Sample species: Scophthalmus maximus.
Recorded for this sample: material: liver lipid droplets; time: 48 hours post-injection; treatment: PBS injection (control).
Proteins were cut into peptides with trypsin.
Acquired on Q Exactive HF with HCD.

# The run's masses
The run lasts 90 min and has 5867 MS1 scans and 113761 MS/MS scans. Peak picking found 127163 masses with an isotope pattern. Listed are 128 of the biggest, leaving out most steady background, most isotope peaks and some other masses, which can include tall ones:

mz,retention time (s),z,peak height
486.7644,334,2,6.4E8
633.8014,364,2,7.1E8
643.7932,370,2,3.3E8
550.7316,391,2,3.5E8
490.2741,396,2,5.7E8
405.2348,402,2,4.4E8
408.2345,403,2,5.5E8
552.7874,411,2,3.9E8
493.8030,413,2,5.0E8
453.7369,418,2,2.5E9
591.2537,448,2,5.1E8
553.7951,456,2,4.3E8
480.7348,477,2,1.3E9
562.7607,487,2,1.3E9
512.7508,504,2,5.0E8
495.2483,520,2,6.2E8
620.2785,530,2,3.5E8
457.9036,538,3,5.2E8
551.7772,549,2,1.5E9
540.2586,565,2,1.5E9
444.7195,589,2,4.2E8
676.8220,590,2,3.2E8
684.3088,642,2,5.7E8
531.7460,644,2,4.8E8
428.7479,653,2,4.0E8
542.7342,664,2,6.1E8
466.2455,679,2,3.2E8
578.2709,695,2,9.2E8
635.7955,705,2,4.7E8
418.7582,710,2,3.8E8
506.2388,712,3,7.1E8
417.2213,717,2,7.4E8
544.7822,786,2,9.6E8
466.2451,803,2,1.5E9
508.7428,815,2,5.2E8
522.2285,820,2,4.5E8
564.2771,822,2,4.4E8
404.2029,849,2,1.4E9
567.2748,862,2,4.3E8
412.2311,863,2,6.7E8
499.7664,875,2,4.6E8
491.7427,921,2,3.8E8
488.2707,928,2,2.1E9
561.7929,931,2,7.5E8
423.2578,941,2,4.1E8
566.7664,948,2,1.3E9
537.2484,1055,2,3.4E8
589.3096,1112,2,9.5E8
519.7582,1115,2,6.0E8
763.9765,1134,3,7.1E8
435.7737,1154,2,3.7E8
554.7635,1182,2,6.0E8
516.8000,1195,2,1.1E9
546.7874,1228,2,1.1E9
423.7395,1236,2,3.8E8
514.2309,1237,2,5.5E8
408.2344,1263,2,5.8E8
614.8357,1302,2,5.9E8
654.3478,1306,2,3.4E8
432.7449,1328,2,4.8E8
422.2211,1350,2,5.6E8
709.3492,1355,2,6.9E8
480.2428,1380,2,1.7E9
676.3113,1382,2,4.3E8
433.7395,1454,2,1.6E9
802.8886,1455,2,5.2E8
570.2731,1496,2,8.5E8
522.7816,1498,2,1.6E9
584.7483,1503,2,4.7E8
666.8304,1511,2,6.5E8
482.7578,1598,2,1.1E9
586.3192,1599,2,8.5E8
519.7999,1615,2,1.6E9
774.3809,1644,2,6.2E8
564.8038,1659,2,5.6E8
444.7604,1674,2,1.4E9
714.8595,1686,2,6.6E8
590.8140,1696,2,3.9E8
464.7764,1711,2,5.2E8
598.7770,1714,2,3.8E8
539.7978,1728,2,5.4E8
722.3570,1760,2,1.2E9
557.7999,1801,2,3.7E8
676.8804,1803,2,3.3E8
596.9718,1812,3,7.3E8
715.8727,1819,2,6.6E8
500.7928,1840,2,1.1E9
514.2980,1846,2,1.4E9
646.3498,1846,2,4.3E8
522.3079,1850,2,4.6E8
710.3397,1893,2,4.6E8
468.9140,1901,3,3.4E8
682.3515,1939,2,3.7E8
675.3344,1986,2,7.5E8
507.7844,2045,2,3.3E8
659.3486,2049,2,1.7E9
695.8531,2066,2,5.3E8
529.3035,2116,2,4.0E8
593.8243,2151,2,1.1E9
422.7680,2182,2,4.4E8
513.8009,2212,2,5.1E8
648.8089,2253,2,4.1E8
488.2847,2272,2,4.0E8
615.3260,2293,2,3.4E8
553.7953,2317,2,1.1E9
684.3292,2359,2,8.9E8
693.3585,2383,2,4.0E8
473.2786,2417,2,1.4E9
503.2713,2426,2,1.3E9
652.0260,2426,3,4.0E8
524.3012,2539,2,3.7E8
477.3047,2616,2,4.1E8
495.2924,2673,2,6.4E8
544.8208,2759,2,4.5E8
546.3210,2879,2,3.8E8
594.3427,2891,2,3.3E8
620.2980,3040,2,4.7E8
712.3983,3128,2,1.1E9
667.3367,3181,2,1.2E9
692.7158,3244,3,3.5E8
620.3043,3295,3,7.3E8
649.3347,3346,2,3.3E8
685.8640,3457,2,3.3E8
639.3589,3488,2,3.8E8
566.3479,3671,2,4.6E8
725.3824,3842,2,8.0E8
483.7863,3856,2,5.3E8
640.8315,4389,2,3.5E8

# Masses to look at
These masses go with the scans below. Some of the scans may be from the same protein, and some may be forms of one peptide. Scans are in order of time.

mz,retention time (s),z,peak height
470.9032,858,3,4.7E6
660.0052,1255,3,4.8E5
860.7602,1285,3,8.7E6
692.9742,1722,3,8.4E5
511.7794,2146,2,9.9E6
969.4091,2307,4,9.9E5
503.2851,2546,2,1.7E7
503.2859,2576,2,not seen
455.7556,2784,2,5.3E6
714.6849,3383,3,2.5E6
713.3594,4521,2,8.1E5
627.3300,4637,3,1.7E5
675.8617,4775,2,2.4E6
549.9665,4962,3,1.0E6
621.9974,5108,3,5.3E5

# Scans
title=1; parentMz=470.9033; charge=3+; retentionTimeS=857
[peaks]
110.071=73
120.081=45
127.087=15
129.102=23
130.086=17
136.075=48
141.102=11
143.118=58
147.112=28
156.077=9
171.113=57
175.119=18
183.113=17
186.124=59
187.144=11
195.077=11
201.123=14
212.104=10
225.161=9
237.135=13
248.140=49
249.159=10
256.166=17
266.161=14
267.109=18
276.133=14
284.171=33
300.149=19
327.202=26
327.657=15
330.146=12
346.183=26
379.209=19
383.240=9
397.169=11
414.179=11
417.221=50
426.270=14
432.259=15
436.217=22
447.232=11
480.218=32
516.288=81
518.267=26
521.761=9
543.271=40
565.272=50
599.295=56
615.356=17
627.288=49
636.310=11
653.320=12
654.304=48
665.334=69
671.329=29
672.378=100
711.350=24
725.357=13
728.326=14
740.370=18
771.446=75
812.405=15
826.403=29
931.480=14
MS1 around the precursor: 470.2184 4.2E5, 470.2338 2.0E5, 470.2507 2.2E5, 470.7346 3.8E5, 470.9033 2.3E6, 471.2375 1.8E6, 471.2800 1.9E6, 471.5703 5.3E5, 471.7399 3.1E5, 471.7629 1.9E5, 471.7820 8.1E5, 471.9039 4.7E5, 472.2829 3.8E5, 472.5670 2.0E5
Sequence: NVHEFLQC[+57.0215]VHK
ID confidence: 99%
Alternatives: none close
Peak labels: 110.07 is Imm-H | 120.08 is Imm-F | 129.10 is y1-H2O | 130.09 is y1-NH3 | 147.11 is y1 | 186.12 is a2 | 266.16 is y2-H2O | 284.17 is y2 | 327.66 is y5-NH3++ | 383.24 is y3 | 414.18 is internal-HEF | 480.22 is b4 | 521.76 is y8-H2O++ | 543.27 is y4 | 599.30 is y9++ | 627.29 is b5 | 654.30 is y5-NH3 | 671.33 is y5 | 740.37 is b6 | 931.48 is y7
Likely co-fragmented peptide: AVVGVVAGGGR (2+, m/z 471.28): 171.11 is b2 | 175.12 is y1 | 327.20 is b4 | 346.18 is y4 | 417.22 is y5 | 426.27 is b5 | 516.29 is y6 | 615.36 is y7 | 672.38 is y8 | 771.45 is y9

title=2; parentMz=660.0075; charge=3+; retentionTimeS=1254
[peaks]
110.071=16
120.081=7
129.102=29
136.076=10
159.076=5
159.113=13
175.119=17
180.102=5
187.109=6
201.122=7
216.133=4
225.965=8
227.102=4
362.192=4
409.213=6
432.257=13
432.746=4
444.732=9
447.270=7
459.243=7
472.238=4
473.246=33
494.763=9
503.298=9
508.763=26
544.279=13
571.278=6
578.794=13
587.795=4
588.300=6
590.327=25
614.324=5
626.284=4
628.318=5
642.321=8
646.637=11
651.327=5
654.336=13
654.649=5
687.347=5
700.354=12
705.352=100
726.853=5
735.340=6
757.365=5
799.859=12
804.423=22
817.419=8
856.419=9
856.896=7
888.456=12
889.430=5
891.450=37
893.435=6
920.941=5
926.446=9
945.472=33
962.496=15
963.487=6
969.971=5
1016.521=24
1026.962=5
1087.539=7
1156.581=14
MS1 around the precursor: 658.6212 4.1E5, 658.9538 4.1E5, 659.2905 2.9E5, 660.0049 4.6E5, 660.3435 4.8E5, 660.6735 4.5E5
Sequence: PLVHPDSAAGAASVDSASAVR
ID confidence: 99%
Alternatives: none close
Peak labels: 110.07 is Imm-H | 159.08 is internal-SA | 159.11 is internal-SV-CO | 175.12 is y1 | 187.11 is internal-SV | 409.21 is b8++ | 432.26 is y4 | 444.73 is b9++ | 447.27 is b4 | 473.25 is b10++ | 503.30 is y5 | 508.76 is b11++ | 544.28 is b12++ | 578.79 is b13-H2O++ | 587.80 is b13++ | 590.33 is y6 | 628.32 is b14-H2O++ | 651.33 is y15-H2O++ | 654.34 is parent-NH3+++ | 687.35 is y7-H2O | 705.35 is y7 | 757.37 is y17-H2O++ | 804.42 is y8 | 817.42 is b8 | 888.46 is b9 | 891.45 is y9 | 893.44 is b20-H2O++ | 945.47 is b10 | 962.50 is y10 | 1016.52 is b11 | 1087.54 is b12 | 1156.58 is b13-H2O

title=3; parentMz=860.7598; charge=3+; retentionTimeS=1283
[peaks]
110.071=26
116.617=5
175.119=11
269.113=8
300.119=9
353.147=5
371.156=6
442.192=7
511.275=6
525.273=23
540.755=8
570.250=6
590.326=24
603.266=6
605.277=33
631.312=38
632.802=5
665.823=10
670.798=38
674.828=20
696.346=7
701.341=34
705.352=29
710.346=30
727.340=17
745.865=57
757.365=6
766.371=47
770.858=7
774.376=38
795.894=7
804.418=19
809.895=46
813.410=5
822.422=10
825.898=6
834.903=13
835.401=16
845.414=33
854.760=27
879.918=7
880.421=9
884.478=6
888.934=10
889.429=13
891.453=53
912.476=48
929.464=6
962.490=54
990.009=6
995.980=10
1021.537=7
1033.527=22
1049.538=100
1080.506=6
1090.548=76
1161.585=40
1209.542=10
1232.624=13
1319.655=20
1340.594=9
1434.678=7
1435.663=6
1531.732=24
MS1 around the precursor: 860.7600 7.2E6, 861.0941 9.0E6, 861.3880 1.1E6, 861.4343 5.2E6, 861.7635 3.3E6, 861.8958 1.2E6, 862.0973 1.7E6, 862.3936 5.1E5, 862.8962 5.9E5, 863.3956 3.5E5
Against scan 2, this peptide measures about 602.26 Da heavier. Shared peaks include that scan's y1, y6, y7, y8, y9 and y10. Shifted by that mass, divided by the ion's charge: scan 2's b4 to 1049.54 (b9 here), b8++ to 710.35 (b13++ here), b9++ to 745.87 (b14++ here), b10++ to 774.38 (b15++ here), b11++ to 809.90 (b16++ here).
Sequence: DTTERPLVHPDSAAGAASVDSASAVR
ID confidence: 99%
Alternatives: none close
Peak labels: 110.07 is Imm-H | 175.12 is y1 | 300.12 is b3-H2O | 371.16 is internal-PDSA | 442.19 is internal-PDSAA | 525.27 is b9++ | 590.33 is y6 | 631.31 is b11++ | 665.82 is b12-H2O++ | 674.83 is b12++ | 701.34 is b13-H2O++ | 705.35 is y7 | 710.35 is b13++ | 745.87 is b14++ | 757.37 is y17-H2O++ | 766.37 is y17++ | 774.38 is b15++ | 804.42 is y8 | 809.90 is b16++ | 813.41 is b7 | 822.42 is y25+++ | 825.90 is y18-H2O++ | 834.90 is y18++ | 835.40 is y18++ iso1 | 845.41 is b17++ | 854.76 is parent-H2O+++ | 879.92 is b18-H2O++ | 880.42 is b18-NH3++ | 884.48 is a8 | 888.93 is b18++ | 889.43 is b18++ iso1 | 891.45 is y9 | 912.48 is b8 | 929.46 is b19-H2O++ | 962.49 is y10 | 995.98 is b20++ | 1021.54 is a9 | 1033.53 is y11 | 1049.54 is b9 | 1090.55 is y12 | 1161.59 is y13 | 1232.62 is y14 | 1319.66 is y15 | 1434.68 is y16 | 1531.73 is y17

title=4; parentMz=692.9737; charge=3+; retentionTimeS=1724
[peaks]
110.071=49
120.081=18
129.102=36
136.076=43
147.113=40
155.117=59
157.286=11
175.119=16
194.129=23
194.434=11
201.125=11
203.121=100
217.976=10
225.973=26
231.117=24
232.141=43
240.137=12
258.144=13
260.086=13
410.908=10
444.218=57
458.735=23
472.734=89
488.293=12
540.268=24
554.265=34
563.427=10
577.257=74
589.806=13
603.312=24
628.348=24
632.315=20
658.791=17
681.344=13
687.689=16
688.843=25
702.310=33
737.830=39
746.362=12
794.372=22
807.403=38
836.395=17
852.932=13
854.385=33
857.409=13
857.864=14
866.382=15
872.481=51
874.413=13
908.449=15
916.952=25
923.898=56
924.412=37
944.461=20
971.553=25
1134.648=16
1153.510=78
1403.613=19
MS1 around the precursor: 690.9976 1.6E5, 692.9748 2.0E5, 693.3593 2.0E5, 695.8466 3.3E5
Sequence: VMDGSLASYPSDHC[+57.0215]IPDGR
ID confidence: 99%
Alternatives: none close
Peak labels: 110.07 is Imm-H | 136.08 is Imm-Y | 175.12 is y1 | 201.13 is internal-SL | 203.12 is a2 | 231.12 is b2 | 232.14 is y2 | 240.14 is internal-GSL-H2O | 258.14 is internal-GSL | 444.22 is y4 | 540.27 is y5-NH3 | 577.26 is y10++ | 658.79 is y11++ | 702.31 is y12++ | 737.83 is y13++ | 794.37 is y14++ | 836.40 is y7-H2O | 854.39 is y7 | 857.86 is y16-NH3++ | 866.38 is y16++ | 923.90 is y17++ | 924.41 is b9 | 1153.51 is y10 | 1403.61 is y12

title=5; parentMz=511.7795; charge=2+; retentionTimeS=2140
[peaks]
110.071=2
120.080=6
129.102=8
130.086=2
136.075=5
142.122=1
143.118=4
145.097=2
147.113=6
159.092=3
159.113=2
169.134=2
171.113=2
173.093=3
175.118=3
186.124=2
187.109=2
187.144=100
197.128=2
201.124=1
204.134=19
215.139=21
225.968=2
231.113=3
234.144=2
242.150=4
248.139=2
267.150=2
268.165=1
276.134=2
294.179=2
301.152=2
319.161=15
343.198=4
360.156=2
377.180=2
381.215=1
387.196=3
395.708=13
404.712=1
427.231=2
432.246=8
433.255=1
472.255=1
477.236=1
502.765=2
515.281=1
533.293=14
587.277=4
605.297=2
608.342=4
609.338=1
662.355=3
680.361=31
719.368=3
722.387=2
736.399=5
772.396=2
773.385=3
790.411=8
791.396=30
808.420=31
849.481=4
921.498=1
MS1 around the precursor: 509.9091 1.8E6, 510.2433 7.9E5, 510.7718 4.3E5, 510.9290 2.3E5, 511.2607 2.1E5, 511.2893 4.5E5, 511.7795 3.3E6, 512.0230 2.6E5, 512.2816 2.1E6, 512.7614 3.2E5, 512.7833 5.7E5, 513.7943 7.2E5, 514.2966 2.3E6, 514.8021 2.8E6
Sequence: TLQFTLDGK
ID confidence: 99%
Alternatives: none close
Peak labels: 120.08 is Imm-F | 129.10 is y1-H2O | 130.09 is y1-NH3 | 147.11 is y1 | 186.12 is y2-H2O | 187.11 is y2-NH3 | 187.14 is a2 | 197.13 is b2-H2O | 204.13 is y2 | 215.14 is b2 | 242.15 is internal-LQ | 248.14 is internal-QF-CO | 267.15 is y5++ | 276.13 is internal-QF | 301.15 is y3-H2O | 319.16 is y3 | 343.20 is b3 | 377.18 is internal-QFT | 395.71 is y7-H2O++ | 404.71 is y7++ | 432.25 is y4 | 472.26 is b4-H2O | 477.24 is internal-FTLD | 515.28 is y5-H2O | 533.29 is y5 | 662.36 is y6-H2O | 680.36 is y6 | 790.41 is y7-H2O | 791.40 is y7-NH3 | 808.42 is y7 | 921.50 is y8
Likely co-fragmented peptide: ATIQNLFSK (2+, m/z 511.29): 173.09 is b2 | 234.14 is y2 | 381.22 is y3 | 608.34 is y5 | 736.40 is y6 | 849.48 is y7

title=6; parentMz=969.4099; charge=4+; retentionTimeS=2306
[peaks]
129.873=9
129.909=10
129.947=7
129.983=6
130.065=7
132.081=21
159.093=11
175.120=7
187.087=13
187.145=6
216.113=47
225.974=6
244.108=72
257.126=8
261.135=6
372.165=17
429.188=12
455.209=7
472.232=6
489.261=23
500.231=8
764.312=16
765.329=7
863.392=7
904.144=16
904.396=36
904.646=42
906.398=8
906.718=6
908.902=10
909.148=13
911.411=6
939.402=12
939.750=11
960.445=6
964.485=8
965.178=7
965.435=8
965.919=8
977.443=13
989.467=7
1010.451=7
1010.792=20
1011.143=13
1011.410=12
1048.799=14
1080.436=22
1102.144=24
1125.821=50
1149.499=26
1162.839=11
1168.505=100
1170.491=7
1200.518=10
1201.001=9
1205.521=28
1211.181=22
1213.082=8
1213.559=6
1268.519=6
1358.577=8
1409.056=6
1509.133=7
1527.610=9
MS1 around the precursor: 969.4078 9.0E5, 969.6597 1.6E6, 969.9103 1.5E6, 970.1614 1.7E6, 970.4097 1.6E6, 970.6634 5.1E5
Sequence: GWQGAAC[+57.0215]DTLVC[+57.0215]RPPAC[+57.0215]GPHGVC[+57.0215]TADGC[+57.0215]VC[+57.0215]DAGWR
ID confidence: 90%
Alternatives: none close
Peak labels: 159.09 is Imm-W | 175.12 is y1 | 216.11 is a2 | 244.11 is b2 | 257.13 is internal-QGA | 372.17 is b3 | 429.19 is b4 | 472.23 is y4-NH3 | 489.26 is y4 | 500.23 is b5 | 764.31 is y6 | 863.39 is y7 | 965.18 is parent-NH3++++ | 965.44 is parent-NH3++++ iso1 | 1010.45 is y27+++ | 1010.79 is y27+++ iso1 | 1048.80 is y28+++ | 1080.44 is y9 | 1102.14 is y29+++ | 1125.82 is y30+++ | 1149.50 is y31+++ | 1168.51 is y32+++ | 1200.52 is y22++ | 1211.18 is y33+++ | 1358.58 is y24++ | 1527.61 is y13

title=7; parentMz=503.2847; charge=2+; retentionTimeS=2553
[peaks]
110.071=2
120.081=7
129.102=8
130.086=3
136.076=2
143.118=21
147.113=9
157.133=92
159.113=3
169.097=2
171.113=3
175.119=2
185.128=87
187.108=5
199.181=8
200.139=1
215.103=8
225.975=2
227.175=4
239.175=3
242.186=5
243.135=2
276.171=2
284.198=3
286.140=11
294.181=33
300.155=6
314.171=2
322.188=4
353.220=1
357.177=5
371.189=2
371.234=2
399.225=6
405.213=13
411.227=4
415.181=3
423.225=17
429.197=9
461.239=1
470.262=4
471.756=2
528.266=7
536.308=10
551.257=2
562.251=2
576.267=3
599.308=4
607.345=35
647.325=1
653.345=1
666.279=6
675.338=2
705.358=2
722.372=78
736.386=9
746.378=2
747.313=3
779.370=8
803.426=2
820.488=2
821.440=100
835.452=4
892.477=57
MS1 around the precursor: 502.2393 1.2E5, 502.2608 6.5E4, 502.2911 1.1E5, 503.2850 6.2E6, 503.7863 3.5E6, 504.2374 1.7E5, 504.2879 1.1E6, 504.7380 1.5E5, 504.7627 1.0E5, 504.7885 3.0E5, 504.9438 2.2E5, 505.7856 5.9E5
Sequence: LAVDAIEFK
ID confidence: 99%
Alternatives: none close
Peak labels: 120.08 is Imm-F | 129.10 is y1-H2O | 130.09 is y1-NH3 | 143.12 is internal-AV-CO | 147.11 is y1 | 157.13 is a2 | 171.11 is internal-AV | 185.13 is b2 | 187.11 is internal-VD-CO | 215.10 is internal-VD | 243.14 is internal-IE | 276.17 is y2-H2O | 284.20 is b3 | 286.14 is internal-AVD | 294.18 is y2 | 300.16 is internal-DAI | 314.17 is internal-AIE | 357.18 is internal-AVDA | 399.23 is b4 | 405.21 is y3-H2O | 411.23 is y7++ | 423.23 is y3 | 429.20 is internal-DAIE | 461.24 is internal-AIEF | 470.26 is b5 | 536.31 is y4 | 607.35 is y5 | 722.37 is y6 | 803.43 is y7-H2O | 821.44 is y7 | 892.48 is y8

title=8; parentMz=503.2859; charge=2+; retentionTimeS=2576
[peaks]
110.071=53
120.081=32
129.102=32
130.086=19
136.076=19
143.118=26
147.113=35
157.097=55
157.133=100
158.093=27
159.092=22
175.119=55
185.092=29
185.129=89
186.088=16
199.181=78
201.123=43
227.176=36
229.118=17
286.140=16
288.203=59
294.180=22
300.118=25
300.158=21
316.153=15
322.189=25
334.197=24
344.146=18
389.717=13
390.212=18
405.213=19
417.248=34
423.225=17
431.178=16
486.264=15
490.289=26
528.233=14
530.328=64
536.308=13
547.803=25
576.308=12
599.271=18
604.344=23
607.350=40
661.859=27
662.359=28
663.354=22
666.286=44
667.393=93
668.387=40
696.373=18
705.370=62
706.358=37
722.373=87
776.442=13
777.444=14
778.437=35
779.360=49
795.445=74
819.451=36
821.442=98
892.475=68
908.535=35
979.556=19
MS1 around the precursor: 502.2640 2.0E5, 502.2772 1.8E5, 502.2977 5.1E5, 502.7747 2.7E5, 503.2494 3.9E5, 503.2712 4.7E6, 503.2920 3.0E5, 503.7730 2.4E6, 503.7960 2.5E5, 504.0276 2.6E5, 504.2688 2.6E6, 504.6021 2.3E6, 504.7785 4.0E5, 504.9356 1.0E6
The same precursor as scan 7 and at about the same time. Shared peaks include that scan's y1, y2, y3, y4, y5, y6, y7 and y8.
Sequence: LAVDAIEFK
ID confidence: 99%
Alternatives: none close
Peak labels: 120.08 is Imm-F | 129.10 is y1-H2O | 130.09 is y1-NH3 | 147.11 is y1 | 157.13 is a2 | 185.13 is b2 | 286.14 is internal-AVD | 294.18 is y2 | 300.16 is internal-DAI | 405.21 is y3-H2O | 423.23 is y3 | 536.31 is y4 | 607.35 is y5 | 722.37 is y6 | 821.44 is y7 | 892.48 is y8

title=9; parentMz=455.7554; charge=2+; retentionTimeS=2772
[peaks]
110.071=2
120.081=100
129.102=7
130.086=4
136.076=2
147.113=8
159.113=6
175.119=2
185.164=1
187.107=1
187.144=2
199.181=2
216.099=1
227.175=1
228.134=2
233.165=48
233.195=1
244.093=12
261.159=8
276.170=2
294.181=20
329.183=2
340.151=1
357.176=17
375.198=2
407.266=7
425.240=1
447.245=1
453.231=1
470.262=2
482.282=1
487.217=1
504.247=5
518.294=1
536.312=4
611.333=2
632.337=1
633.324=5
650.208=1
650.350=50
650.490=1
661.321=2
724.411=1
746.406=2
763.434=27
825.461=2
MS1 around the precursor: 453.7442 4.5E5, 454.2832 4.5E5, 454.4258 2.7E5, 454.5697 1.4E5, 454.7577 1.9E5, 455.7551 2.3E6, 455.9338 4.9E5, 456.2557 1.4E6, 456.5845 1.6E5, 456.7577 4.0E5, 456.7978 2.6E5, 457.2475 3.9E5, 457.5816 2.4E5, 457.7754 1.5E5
Sequence: FLNEIFK
ID confidence: 99%
Alternatives: none close
Peak labels: 120.08 is Imm-F | 129.10 is y1-H2O | 130.09 is y1-NH3 | 147.11 is y1 | 216.10 is internal-NE-CO | 228.13 is internal-LN | 233.17 is a2 | 244.09 is internal-NE | 261.16 is b2 | 276.17 is y2-H2O | 294.18 is y2 | 357.18 is internal-LNE | 375.20 is b3 | 407.27 is y3 | 447.25 is parent-NH3++ | 470.26 is internal-LNEI | 487.22 is b4-NH3 | 504.25 is b4 | 518.29 is y4-H2O | 536.31 is y4 | 632.34 is y5-H2O | 633.32 is y5-NH3 | 650.35 is y5 | 746.41 is y6-NH3 | 763.43 is y6

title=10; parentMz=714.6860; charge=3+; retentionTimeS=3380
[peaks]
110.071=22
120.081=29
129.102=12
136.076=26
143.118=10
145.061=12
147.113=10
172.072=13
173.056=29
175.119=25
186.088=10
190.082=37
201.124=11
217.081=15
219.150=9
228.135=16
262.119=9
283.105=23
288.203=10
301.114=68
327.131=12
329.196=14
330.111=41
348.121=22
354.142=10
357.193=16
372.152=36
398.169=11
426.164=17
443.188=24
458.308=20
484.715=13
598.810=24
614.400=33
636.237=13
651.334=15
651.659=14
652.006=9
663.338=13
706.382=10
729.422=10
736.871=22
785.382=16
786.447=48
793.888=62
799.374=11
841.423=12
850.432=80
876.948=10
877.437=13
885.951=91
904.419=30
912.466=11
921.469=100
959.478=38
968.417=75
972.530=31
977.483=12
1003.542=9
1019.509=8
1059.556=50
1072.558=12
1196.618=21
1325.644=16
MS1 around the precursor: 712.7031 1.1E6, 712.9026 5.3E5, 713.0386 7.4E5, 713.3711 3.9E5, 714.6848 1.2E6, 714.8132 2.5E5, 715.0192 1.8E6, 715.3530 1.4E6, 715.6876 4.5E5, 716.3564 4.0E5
Sequence: DGQAAINFEHSWGDGVAVLR
ID confidence: 99%
Alternatives: none close
Peak labels: 110.07 is Imm-H | 120.08 is Imm-F | 145.06 is a2 | 173.06 is b2 | 175.12 is y1 | 186.09 is internal-GQ | 228.14 is internal-IN | 262.12 is internal-NF | 283.11 is b3-H2O | 288.20 is y2 | 301.11 is b3 | 354.14 is b4-H2O | 372.15 is b4 | 426.16 is b5-NH3 | 443.19 is b5 | 458.31 is y4 | 598.81 is y11++ | 614.40 is y6 | 663.34 is y12++ | 729.42 is y7 | 736.87 is y13++ | 785.38 is y14-NH3++ | 786.45 is y8 | 793.89 is y14++ | 799.37 is b8-H2O | 841.42 is y15-H2O++ | 850.43 is y15++ | 876.95 is y16-H2O++ | 877.44 is y16-NH3++ | 885.95 is y16++ | 912.47 is y17-H2O++ | 921.47 is y17++ | 972.53 is y9 | 1059.56 is y10 | 1196.62 is y11 | 1325.64 is y12

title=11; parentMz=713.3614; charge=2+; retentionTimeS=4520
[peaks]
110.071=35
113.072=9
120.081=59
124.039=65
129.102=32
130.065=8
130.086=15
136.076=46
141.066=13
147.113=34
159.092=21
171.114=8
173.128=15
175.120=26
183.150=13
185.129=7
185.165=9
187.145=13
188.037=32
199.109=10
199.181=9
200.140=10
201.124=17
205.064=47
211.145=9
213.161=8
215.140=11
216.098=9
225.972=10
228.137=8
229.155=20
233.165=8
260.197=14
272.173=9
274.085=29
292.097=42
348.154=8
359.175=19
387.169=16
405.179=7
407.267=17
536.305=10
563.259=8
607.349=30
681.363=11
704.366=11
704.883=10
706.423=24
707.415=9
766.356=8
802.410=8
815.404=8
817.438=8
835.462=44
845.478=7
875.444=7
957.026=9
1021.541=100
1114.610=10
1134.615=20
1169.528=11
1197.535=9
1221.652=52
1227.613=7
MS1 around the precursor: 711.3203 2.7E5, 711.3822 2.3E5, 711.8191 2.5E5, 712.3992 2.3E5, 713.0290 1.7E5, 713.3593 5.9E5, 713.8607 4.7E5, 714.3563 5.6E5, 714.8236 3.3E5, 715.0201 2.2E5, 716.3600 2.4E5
Sequence: GM[+15.9949]SLWEVAEFLK
ID confidence: 99%
Alternatives: none close
Peak labels: 120.08 is Imm-F | 129.10 is y1-H2O | 130.09 is y1-NH3 | 141.07 is b2-CH4SO | 147.11 is y1 | 159.09 is Imm-W | 171.11 is internal-VA | 173.13 is internal-SL-CO | 201.12 is internal-SL | 205.06 is b2 | 260.20 is y2 | 274.09 is b3-H2O | 292.10 is b3 | 348.15 is internal-AEF | 387.17 is b4-H2O | 405.18 is b4 | 407.27 is y3 | 536.31 is y4 | 607.35 is y5 | 681.36 is parent-CH4SO++ | 704.37 is parent-H2O++ | 706.42 is y6 | 817.44 is y7-H2O | 835.46 is y7 | 1021.54 is y8 | 1134.62 is y9 | 1221.65 is y10

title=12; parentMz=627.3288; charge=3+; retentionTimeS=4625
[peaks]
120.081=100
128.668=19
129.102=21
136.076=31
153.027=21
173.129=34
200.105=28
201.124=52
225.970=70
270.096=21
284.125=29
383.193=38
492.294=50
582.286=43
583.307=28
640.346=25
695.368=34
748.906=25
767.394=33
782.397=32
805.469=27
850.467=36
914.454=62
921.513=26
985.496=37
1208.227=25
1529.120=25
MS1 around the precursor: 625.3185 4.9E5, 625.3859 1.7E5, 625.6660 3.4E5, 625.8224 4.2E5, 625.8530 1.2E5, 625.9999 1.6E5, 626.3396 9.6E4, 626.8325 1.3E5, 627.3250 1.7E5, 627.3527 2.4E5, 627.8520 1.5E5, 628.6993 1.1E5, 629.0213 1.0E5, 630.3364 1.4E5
Sequence: LSPDAVAQLAFQM[+15.9949]GFLR
ID confidence: 90%
Alternatives: none close
Peak labels: 120.08 is Imm-F | 173.13 is a2 | 200.11 is internal-AQ | 201.12 is b2 | 284.13 is internal-PDA | 383.19 is internal-PDAV | 492.29 is y4 | 582.29 is internal-PDAVAQ | 583.31 is b6 | 767.39 is y6 | 782.40 is b8 | 914.45 is y7 | 985.50 is y8

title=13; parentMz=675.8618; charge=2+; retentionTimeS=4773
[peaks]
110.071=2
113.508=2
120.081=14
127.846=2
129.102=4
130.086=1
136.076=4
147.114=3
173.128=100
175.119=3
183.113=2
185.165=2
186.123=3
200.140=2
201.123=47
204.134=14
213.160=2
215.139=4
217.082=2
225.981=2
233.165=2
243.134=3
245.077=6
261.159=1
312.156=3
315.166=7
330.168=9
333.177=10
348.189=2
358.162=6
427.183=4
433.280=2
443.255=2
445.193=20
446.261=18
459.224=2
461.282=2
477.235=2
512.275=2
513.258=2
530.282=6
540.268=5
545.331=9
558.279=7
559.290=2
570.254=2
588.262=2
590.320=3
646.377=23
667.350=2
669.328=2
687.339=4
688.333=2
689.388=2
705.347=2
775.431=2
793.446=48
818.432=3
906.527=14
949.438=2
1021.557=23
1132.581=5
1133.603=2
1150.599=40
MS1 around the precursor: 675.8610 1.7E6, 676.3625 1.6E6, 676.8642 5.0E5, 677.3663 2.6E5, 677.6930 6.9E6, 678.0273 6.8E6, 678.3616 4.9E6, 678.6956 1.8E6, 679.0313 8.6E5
Sequence: SLEDIFTVLEGK
ID confidence: 99%
Alternatives: none close
Peak labels: 120.08 is Imm-F | 129.10 is y1-H2O | 130.09 is y1-NH3 | 147.11 is y1 | 173.13 is a2 | 183.11 is b2-H2O | 185.17 is internal-VL-CO | 186.12 is y2-H2O | 201.12 is b2 | 204.13 is y2 | 213.16 is internal-VL | 215.14 is internal-LE-CO | 217.08 is internal-ED-CO | 233.17 is internal-IF-CO | 243.13 is internal-LE | 245.08 is internal-ED | 261.16 is internal-IF | 312.16 is b3-H2O | 315.17 is y3-H2O | 330.17 is b3 | 333.18 is y3 | 348.19 is internal-FTV | 358.16 is internal-LED | 427.18 is b4-H2O | 445.19 is b4 | 446.26 is y4 | 477.24 is internal-DIFT | 530.28 is a5 | 540.27 is b5-H2O | 545.33 is y5 | 558.28 is b5 | 646.38 is y6 | 667.35 is parent-NH3++ | 687.34 is b6-H2O | 705.35 is b6 | 775.43 is y7-H2O | 793.45 is y7 | 906.53 is y8 | 1021.56 is y9 | 1132.58 is y10-H2O | 1150.60 is y10

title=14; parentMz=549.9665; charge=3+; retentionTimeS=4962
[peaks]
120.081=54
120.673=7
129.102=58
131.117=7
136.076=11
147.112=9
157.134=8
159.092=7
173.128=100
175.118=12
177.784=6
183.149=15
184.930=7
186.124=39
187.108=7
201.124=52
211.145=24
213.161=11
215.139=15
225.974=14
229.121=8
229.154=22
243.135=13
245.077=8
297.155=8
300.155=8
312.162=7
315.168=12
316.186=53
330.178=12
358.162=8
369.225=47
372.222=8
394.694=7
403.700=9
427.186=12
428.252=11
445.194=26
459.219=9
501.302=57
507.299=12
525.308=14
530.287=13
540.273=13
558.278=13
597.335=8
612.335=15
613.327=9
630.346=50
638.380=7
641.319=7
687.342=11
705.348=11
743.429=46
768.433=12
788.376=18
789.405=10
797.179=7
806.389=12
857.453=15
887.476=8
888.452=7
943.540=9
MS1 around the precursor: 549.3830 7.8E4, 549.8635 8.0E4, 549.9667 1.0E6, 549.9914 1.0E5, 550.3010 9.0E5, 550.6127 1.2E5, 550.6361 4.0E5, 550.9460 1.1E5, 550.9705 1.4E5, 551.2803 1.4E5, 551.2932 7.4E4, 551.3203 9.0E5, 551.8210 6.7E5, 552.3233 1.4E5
Against scan 13, this peptide measures about 297.17 Da heavier. Recurring here: that scan's b2, b4, b5 and b6. Shifted by that mass: that scan's y2 to 501.30 (y5 here), y3 to 630.35 (y6 here), y4 to 743.43 (y7 here), y6 to 943.54 (y9 here).
Sequence: SLEDIFTVLEGKPLS
ID confidence: 99%
Alternatives: none close
Peak labels: 120.08 is Imm-F | 173.13 is a2 | 183.15 is internal-PL-CO | 186.12 is internal-GK | 201.12 is b2 | 211.15 is internal-PL | 213.16 is internal-VL | 215.14 is internal-LE-CO | 243.14 is internal-LE | 245.08 is internal-ED | 297.16 is internal-EGK-H2O | 300.16 is internal-LEG | 315.17 is internal-EGK | 316.19 is y3 | 358.16 is internal-LED | 372.22 is y7++ | 427.19 is b4-H2O | 428.25 is internal-LEGK | 445.19 is b4 | 501.30 is y5 | 540.27 is b5-H2O | 558.28 is b5 | 612.34 is y6-H2O | 613.33 is y6-NH3 | 630.35 is y6 | 687.34 is b6-H2O | 705.35 is b6 | 743.43 is y7 | 788.38 is b7-H2O | 806.39 is b7 | 943.54 is y9

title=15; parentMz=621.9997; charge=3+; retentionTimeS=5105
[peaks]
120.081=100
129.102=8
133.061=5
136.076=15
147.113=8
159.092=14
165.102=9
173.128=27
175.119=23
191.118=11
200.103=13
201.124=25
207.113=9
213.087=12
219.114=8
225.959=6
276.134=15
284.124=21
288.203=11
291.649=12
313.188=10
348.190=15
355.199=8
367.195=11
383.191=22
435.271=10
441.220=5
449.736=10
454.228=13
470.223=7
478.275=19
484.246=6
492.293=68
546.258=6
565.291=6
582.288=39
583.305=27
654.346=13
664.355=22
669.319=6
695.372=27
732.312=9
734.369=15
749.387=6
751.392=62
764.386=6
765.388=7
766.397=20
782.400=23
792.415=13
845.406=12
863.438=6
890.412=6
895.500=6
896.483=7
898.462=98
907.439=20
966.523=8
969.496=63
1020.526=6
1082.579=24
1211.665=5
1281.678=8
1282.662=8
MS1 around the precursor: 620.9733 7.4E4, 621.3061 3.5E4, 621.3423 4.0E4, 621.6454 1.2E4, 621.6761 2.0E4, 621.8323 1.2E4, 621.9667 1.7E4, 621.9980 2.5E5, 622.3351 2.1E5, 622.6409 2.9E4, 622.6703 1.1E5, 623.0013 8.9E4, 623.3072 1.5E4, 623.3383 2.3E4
Against scan 12, the neutral mass is about 15.99 Da lighter. Recurring here: that scan's b2, b6, b8 and y4. Moved by the same mass: scan 12's y6 to 751.39, y7 to 898.46, y8 to 969.50.
Sequence: LSPDAVAQLAFQMGFLR
ID confidence: 99%
Alternatives: none close
Peak labels: 120.08 is Imm-F | 173.13 is a2 | 175.12 is y1 | 191.12 is internal-AF-CO | 200.10 is internal-AQ | 201.12 is b2 | 213.09 is internal-PD | 219.11 is internal-AF | 276.13 is internal-FQ | 284.12 is internal-PDA | 288.20 is y2 | 313.19 is internal-AQL | 383.19 is internal-PDAV | 435.27 is y3 | 441.22 is y7-NH3++ | 449.74 is y7++ | 454.23 is internal-PDAVA | 484.25 is b5 | 492.29 is y4 | 565.29 is b6-H2O | 582.29 is internal-PDAVAQ | 583.31 is b6 | 654.35 is b7 | 734.37 is y6-NH3 | 751.39 is y6 | 764.39 is b8-H2O | 765.39 is b8-NH3 | 782.40 is b8 | 895.50 is b9 | 898.46 is y7 | 966.52 is b10 | 969.50 is y8 | 1082.58 is y9 | 1281.68 is y11

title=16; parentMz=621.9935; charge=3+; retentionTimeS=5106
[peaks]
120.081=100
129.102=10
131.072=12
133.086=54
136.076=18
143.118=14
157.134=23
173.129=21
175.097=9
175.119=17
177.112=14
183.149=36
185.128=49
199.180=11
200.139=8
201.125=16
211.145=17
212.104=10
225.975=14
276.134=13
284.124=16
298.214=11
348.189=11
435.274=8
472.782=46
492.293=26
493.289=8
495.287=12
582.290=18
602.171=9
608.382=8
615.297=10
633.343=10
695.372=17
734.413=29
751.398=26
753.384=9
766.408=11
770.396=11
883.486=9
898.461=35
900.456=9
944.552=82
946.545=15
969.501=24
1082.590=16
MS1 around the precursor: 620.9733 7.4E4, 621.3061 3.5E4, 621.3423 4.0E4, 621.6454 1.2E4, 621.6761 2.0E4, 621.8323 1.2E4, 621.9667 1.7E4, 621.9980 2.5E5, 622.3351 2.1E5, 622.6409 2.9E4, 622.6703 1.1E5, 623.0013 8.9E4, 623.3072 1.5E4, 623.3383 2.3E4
The same precursor as scan 15 and at about the same time. Recurring here: that scan's b2, y1, y3, y4, y6, y7, y8 and y9.
Sequence: LSPDAVAQLAFQMGFLR
ID confidence: 90%
Alternatives: none close
Peak labels: 120.08 is Imm-F | 173.13 is a2 | 175.12 is y1 | 201.13 is b2 | 284.12 is internal-PDA | 435.27 is y3 | 492.29 is y4 | 582.29 is internal-PDAVAQ | 751.40 is y6 | 898.46 is y7 | 969.50 is y8 | 1082.59 is y9

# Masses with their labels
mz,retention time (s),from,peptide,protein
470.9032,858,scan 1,NVHEFLQC[+57.0215]VHK,"Carnitine O-palmitoyltransferase 2, mitochondrial (A0A6A4TCB8)"
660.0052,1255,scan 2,PLVHPDSAAGAASVDSASAVR,"Carnitine O-palmitoyltransferase 2, mitochondrial (A0A6A4TCB8)"
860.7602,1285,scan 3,DTTERPLVHPDSAAGAASVDSASAVR,"Carnitine O-palmitoyltransferase 2, mitochondrial (A0A6A4TCB8)"
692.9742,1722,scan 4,VMDGSLASYPSDHC[+57.0215]IPDGR,Putative N-acetylglucosamine-1-phosphodiester alpha-N-acetylglucosaminidase-like (A0A2U9CIG1)
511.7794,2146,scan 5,TLQFTLDGK,"Carnitine O-palmitoyltransferase 2, mitochondrial (A0A6A4TCB8)"
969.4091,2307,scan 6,GWQGAAC[+57.0215]DTLVC[+57.0215]RPPAC[+57.0215]GPHGVC[+57.0215]TADGC[+57.0215]VC[+57.0215]DAGWR,Putative N-acetylglucosamine-1-phosphodiester alpha-N-acetylglucosaminidase-like (A0A2U9CIG1)
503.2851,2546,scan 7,LAVDAIEFK,"Carnitine O-palmitoyltransferase 2, mitochondrial (A0A6A4TCB8)"
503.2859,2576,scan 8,LAVDAIEFK,"Carnitine O-palmitoyltransferase 2, mitochondrial (A0A6A4TCB8)"
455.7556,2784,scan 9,FLNEIFK,"Carnitine O-palmitoyltransferase 2, mitochondrial (A0A6A4TCB8)"
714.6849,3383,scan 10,DGQAAINFEHSWGDGVAVLR,"Carnitine O-palmitoyltransferase 2, mitochondrial (A0A6A4TCB8)"
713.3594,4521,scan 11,GM[+15.9949]SLWEVAEFLK,Putative N-acetylglucosamine-1-phosphodiester alpha-N-acetylglucosaminidase-like (A0A2U9CIG1)
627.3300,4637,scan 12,LSPDAVAQLAFQM[+15.9949]GFLR,"Carnitine O-palmitoyltransferase 2, mitochondrial (A0A6A4TCB8)"
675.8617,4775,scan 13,SLEDIFTVLEGK,"Carnitine O-palmitoyltransferase 2, mitochondrial (A0A6A4TCB8)"
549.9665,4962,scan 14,SLEDIFTVLEGKPLS,"Carnitine O-palmitoyltransferase 2, mitochondrial (A0A6A4TCB8)"
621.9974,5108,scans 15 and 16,LSPDAVAQLAFQMGFLR,"Carnitine O-palmitoyltransferase 2, mitochondrial (A0A6A4TCB8)"

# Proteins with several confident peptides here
- Scans 1, 2, 3, 5, 7, 8, 9, 10, 12, 13, 14, 15 and 16: 10 peptides of Carnitine O-palmitoyltransferase 2, mitochondrial (F2P81_006041, A0A6A4TCB8). These scans cover residues 469-530, 549-557, 569-585 and 740-765 of its 765 residues.
- Scans 4, 6 and 11: 3 peptides of Putative N-acetylglucosamine-1-phosphodiester alpha-N-acetylglucosaminidase-like (SMAX5B_005269, A0A2U9CIG1). These scans cover residues 326-337, 356-374 and 413-447 of its 606 residues.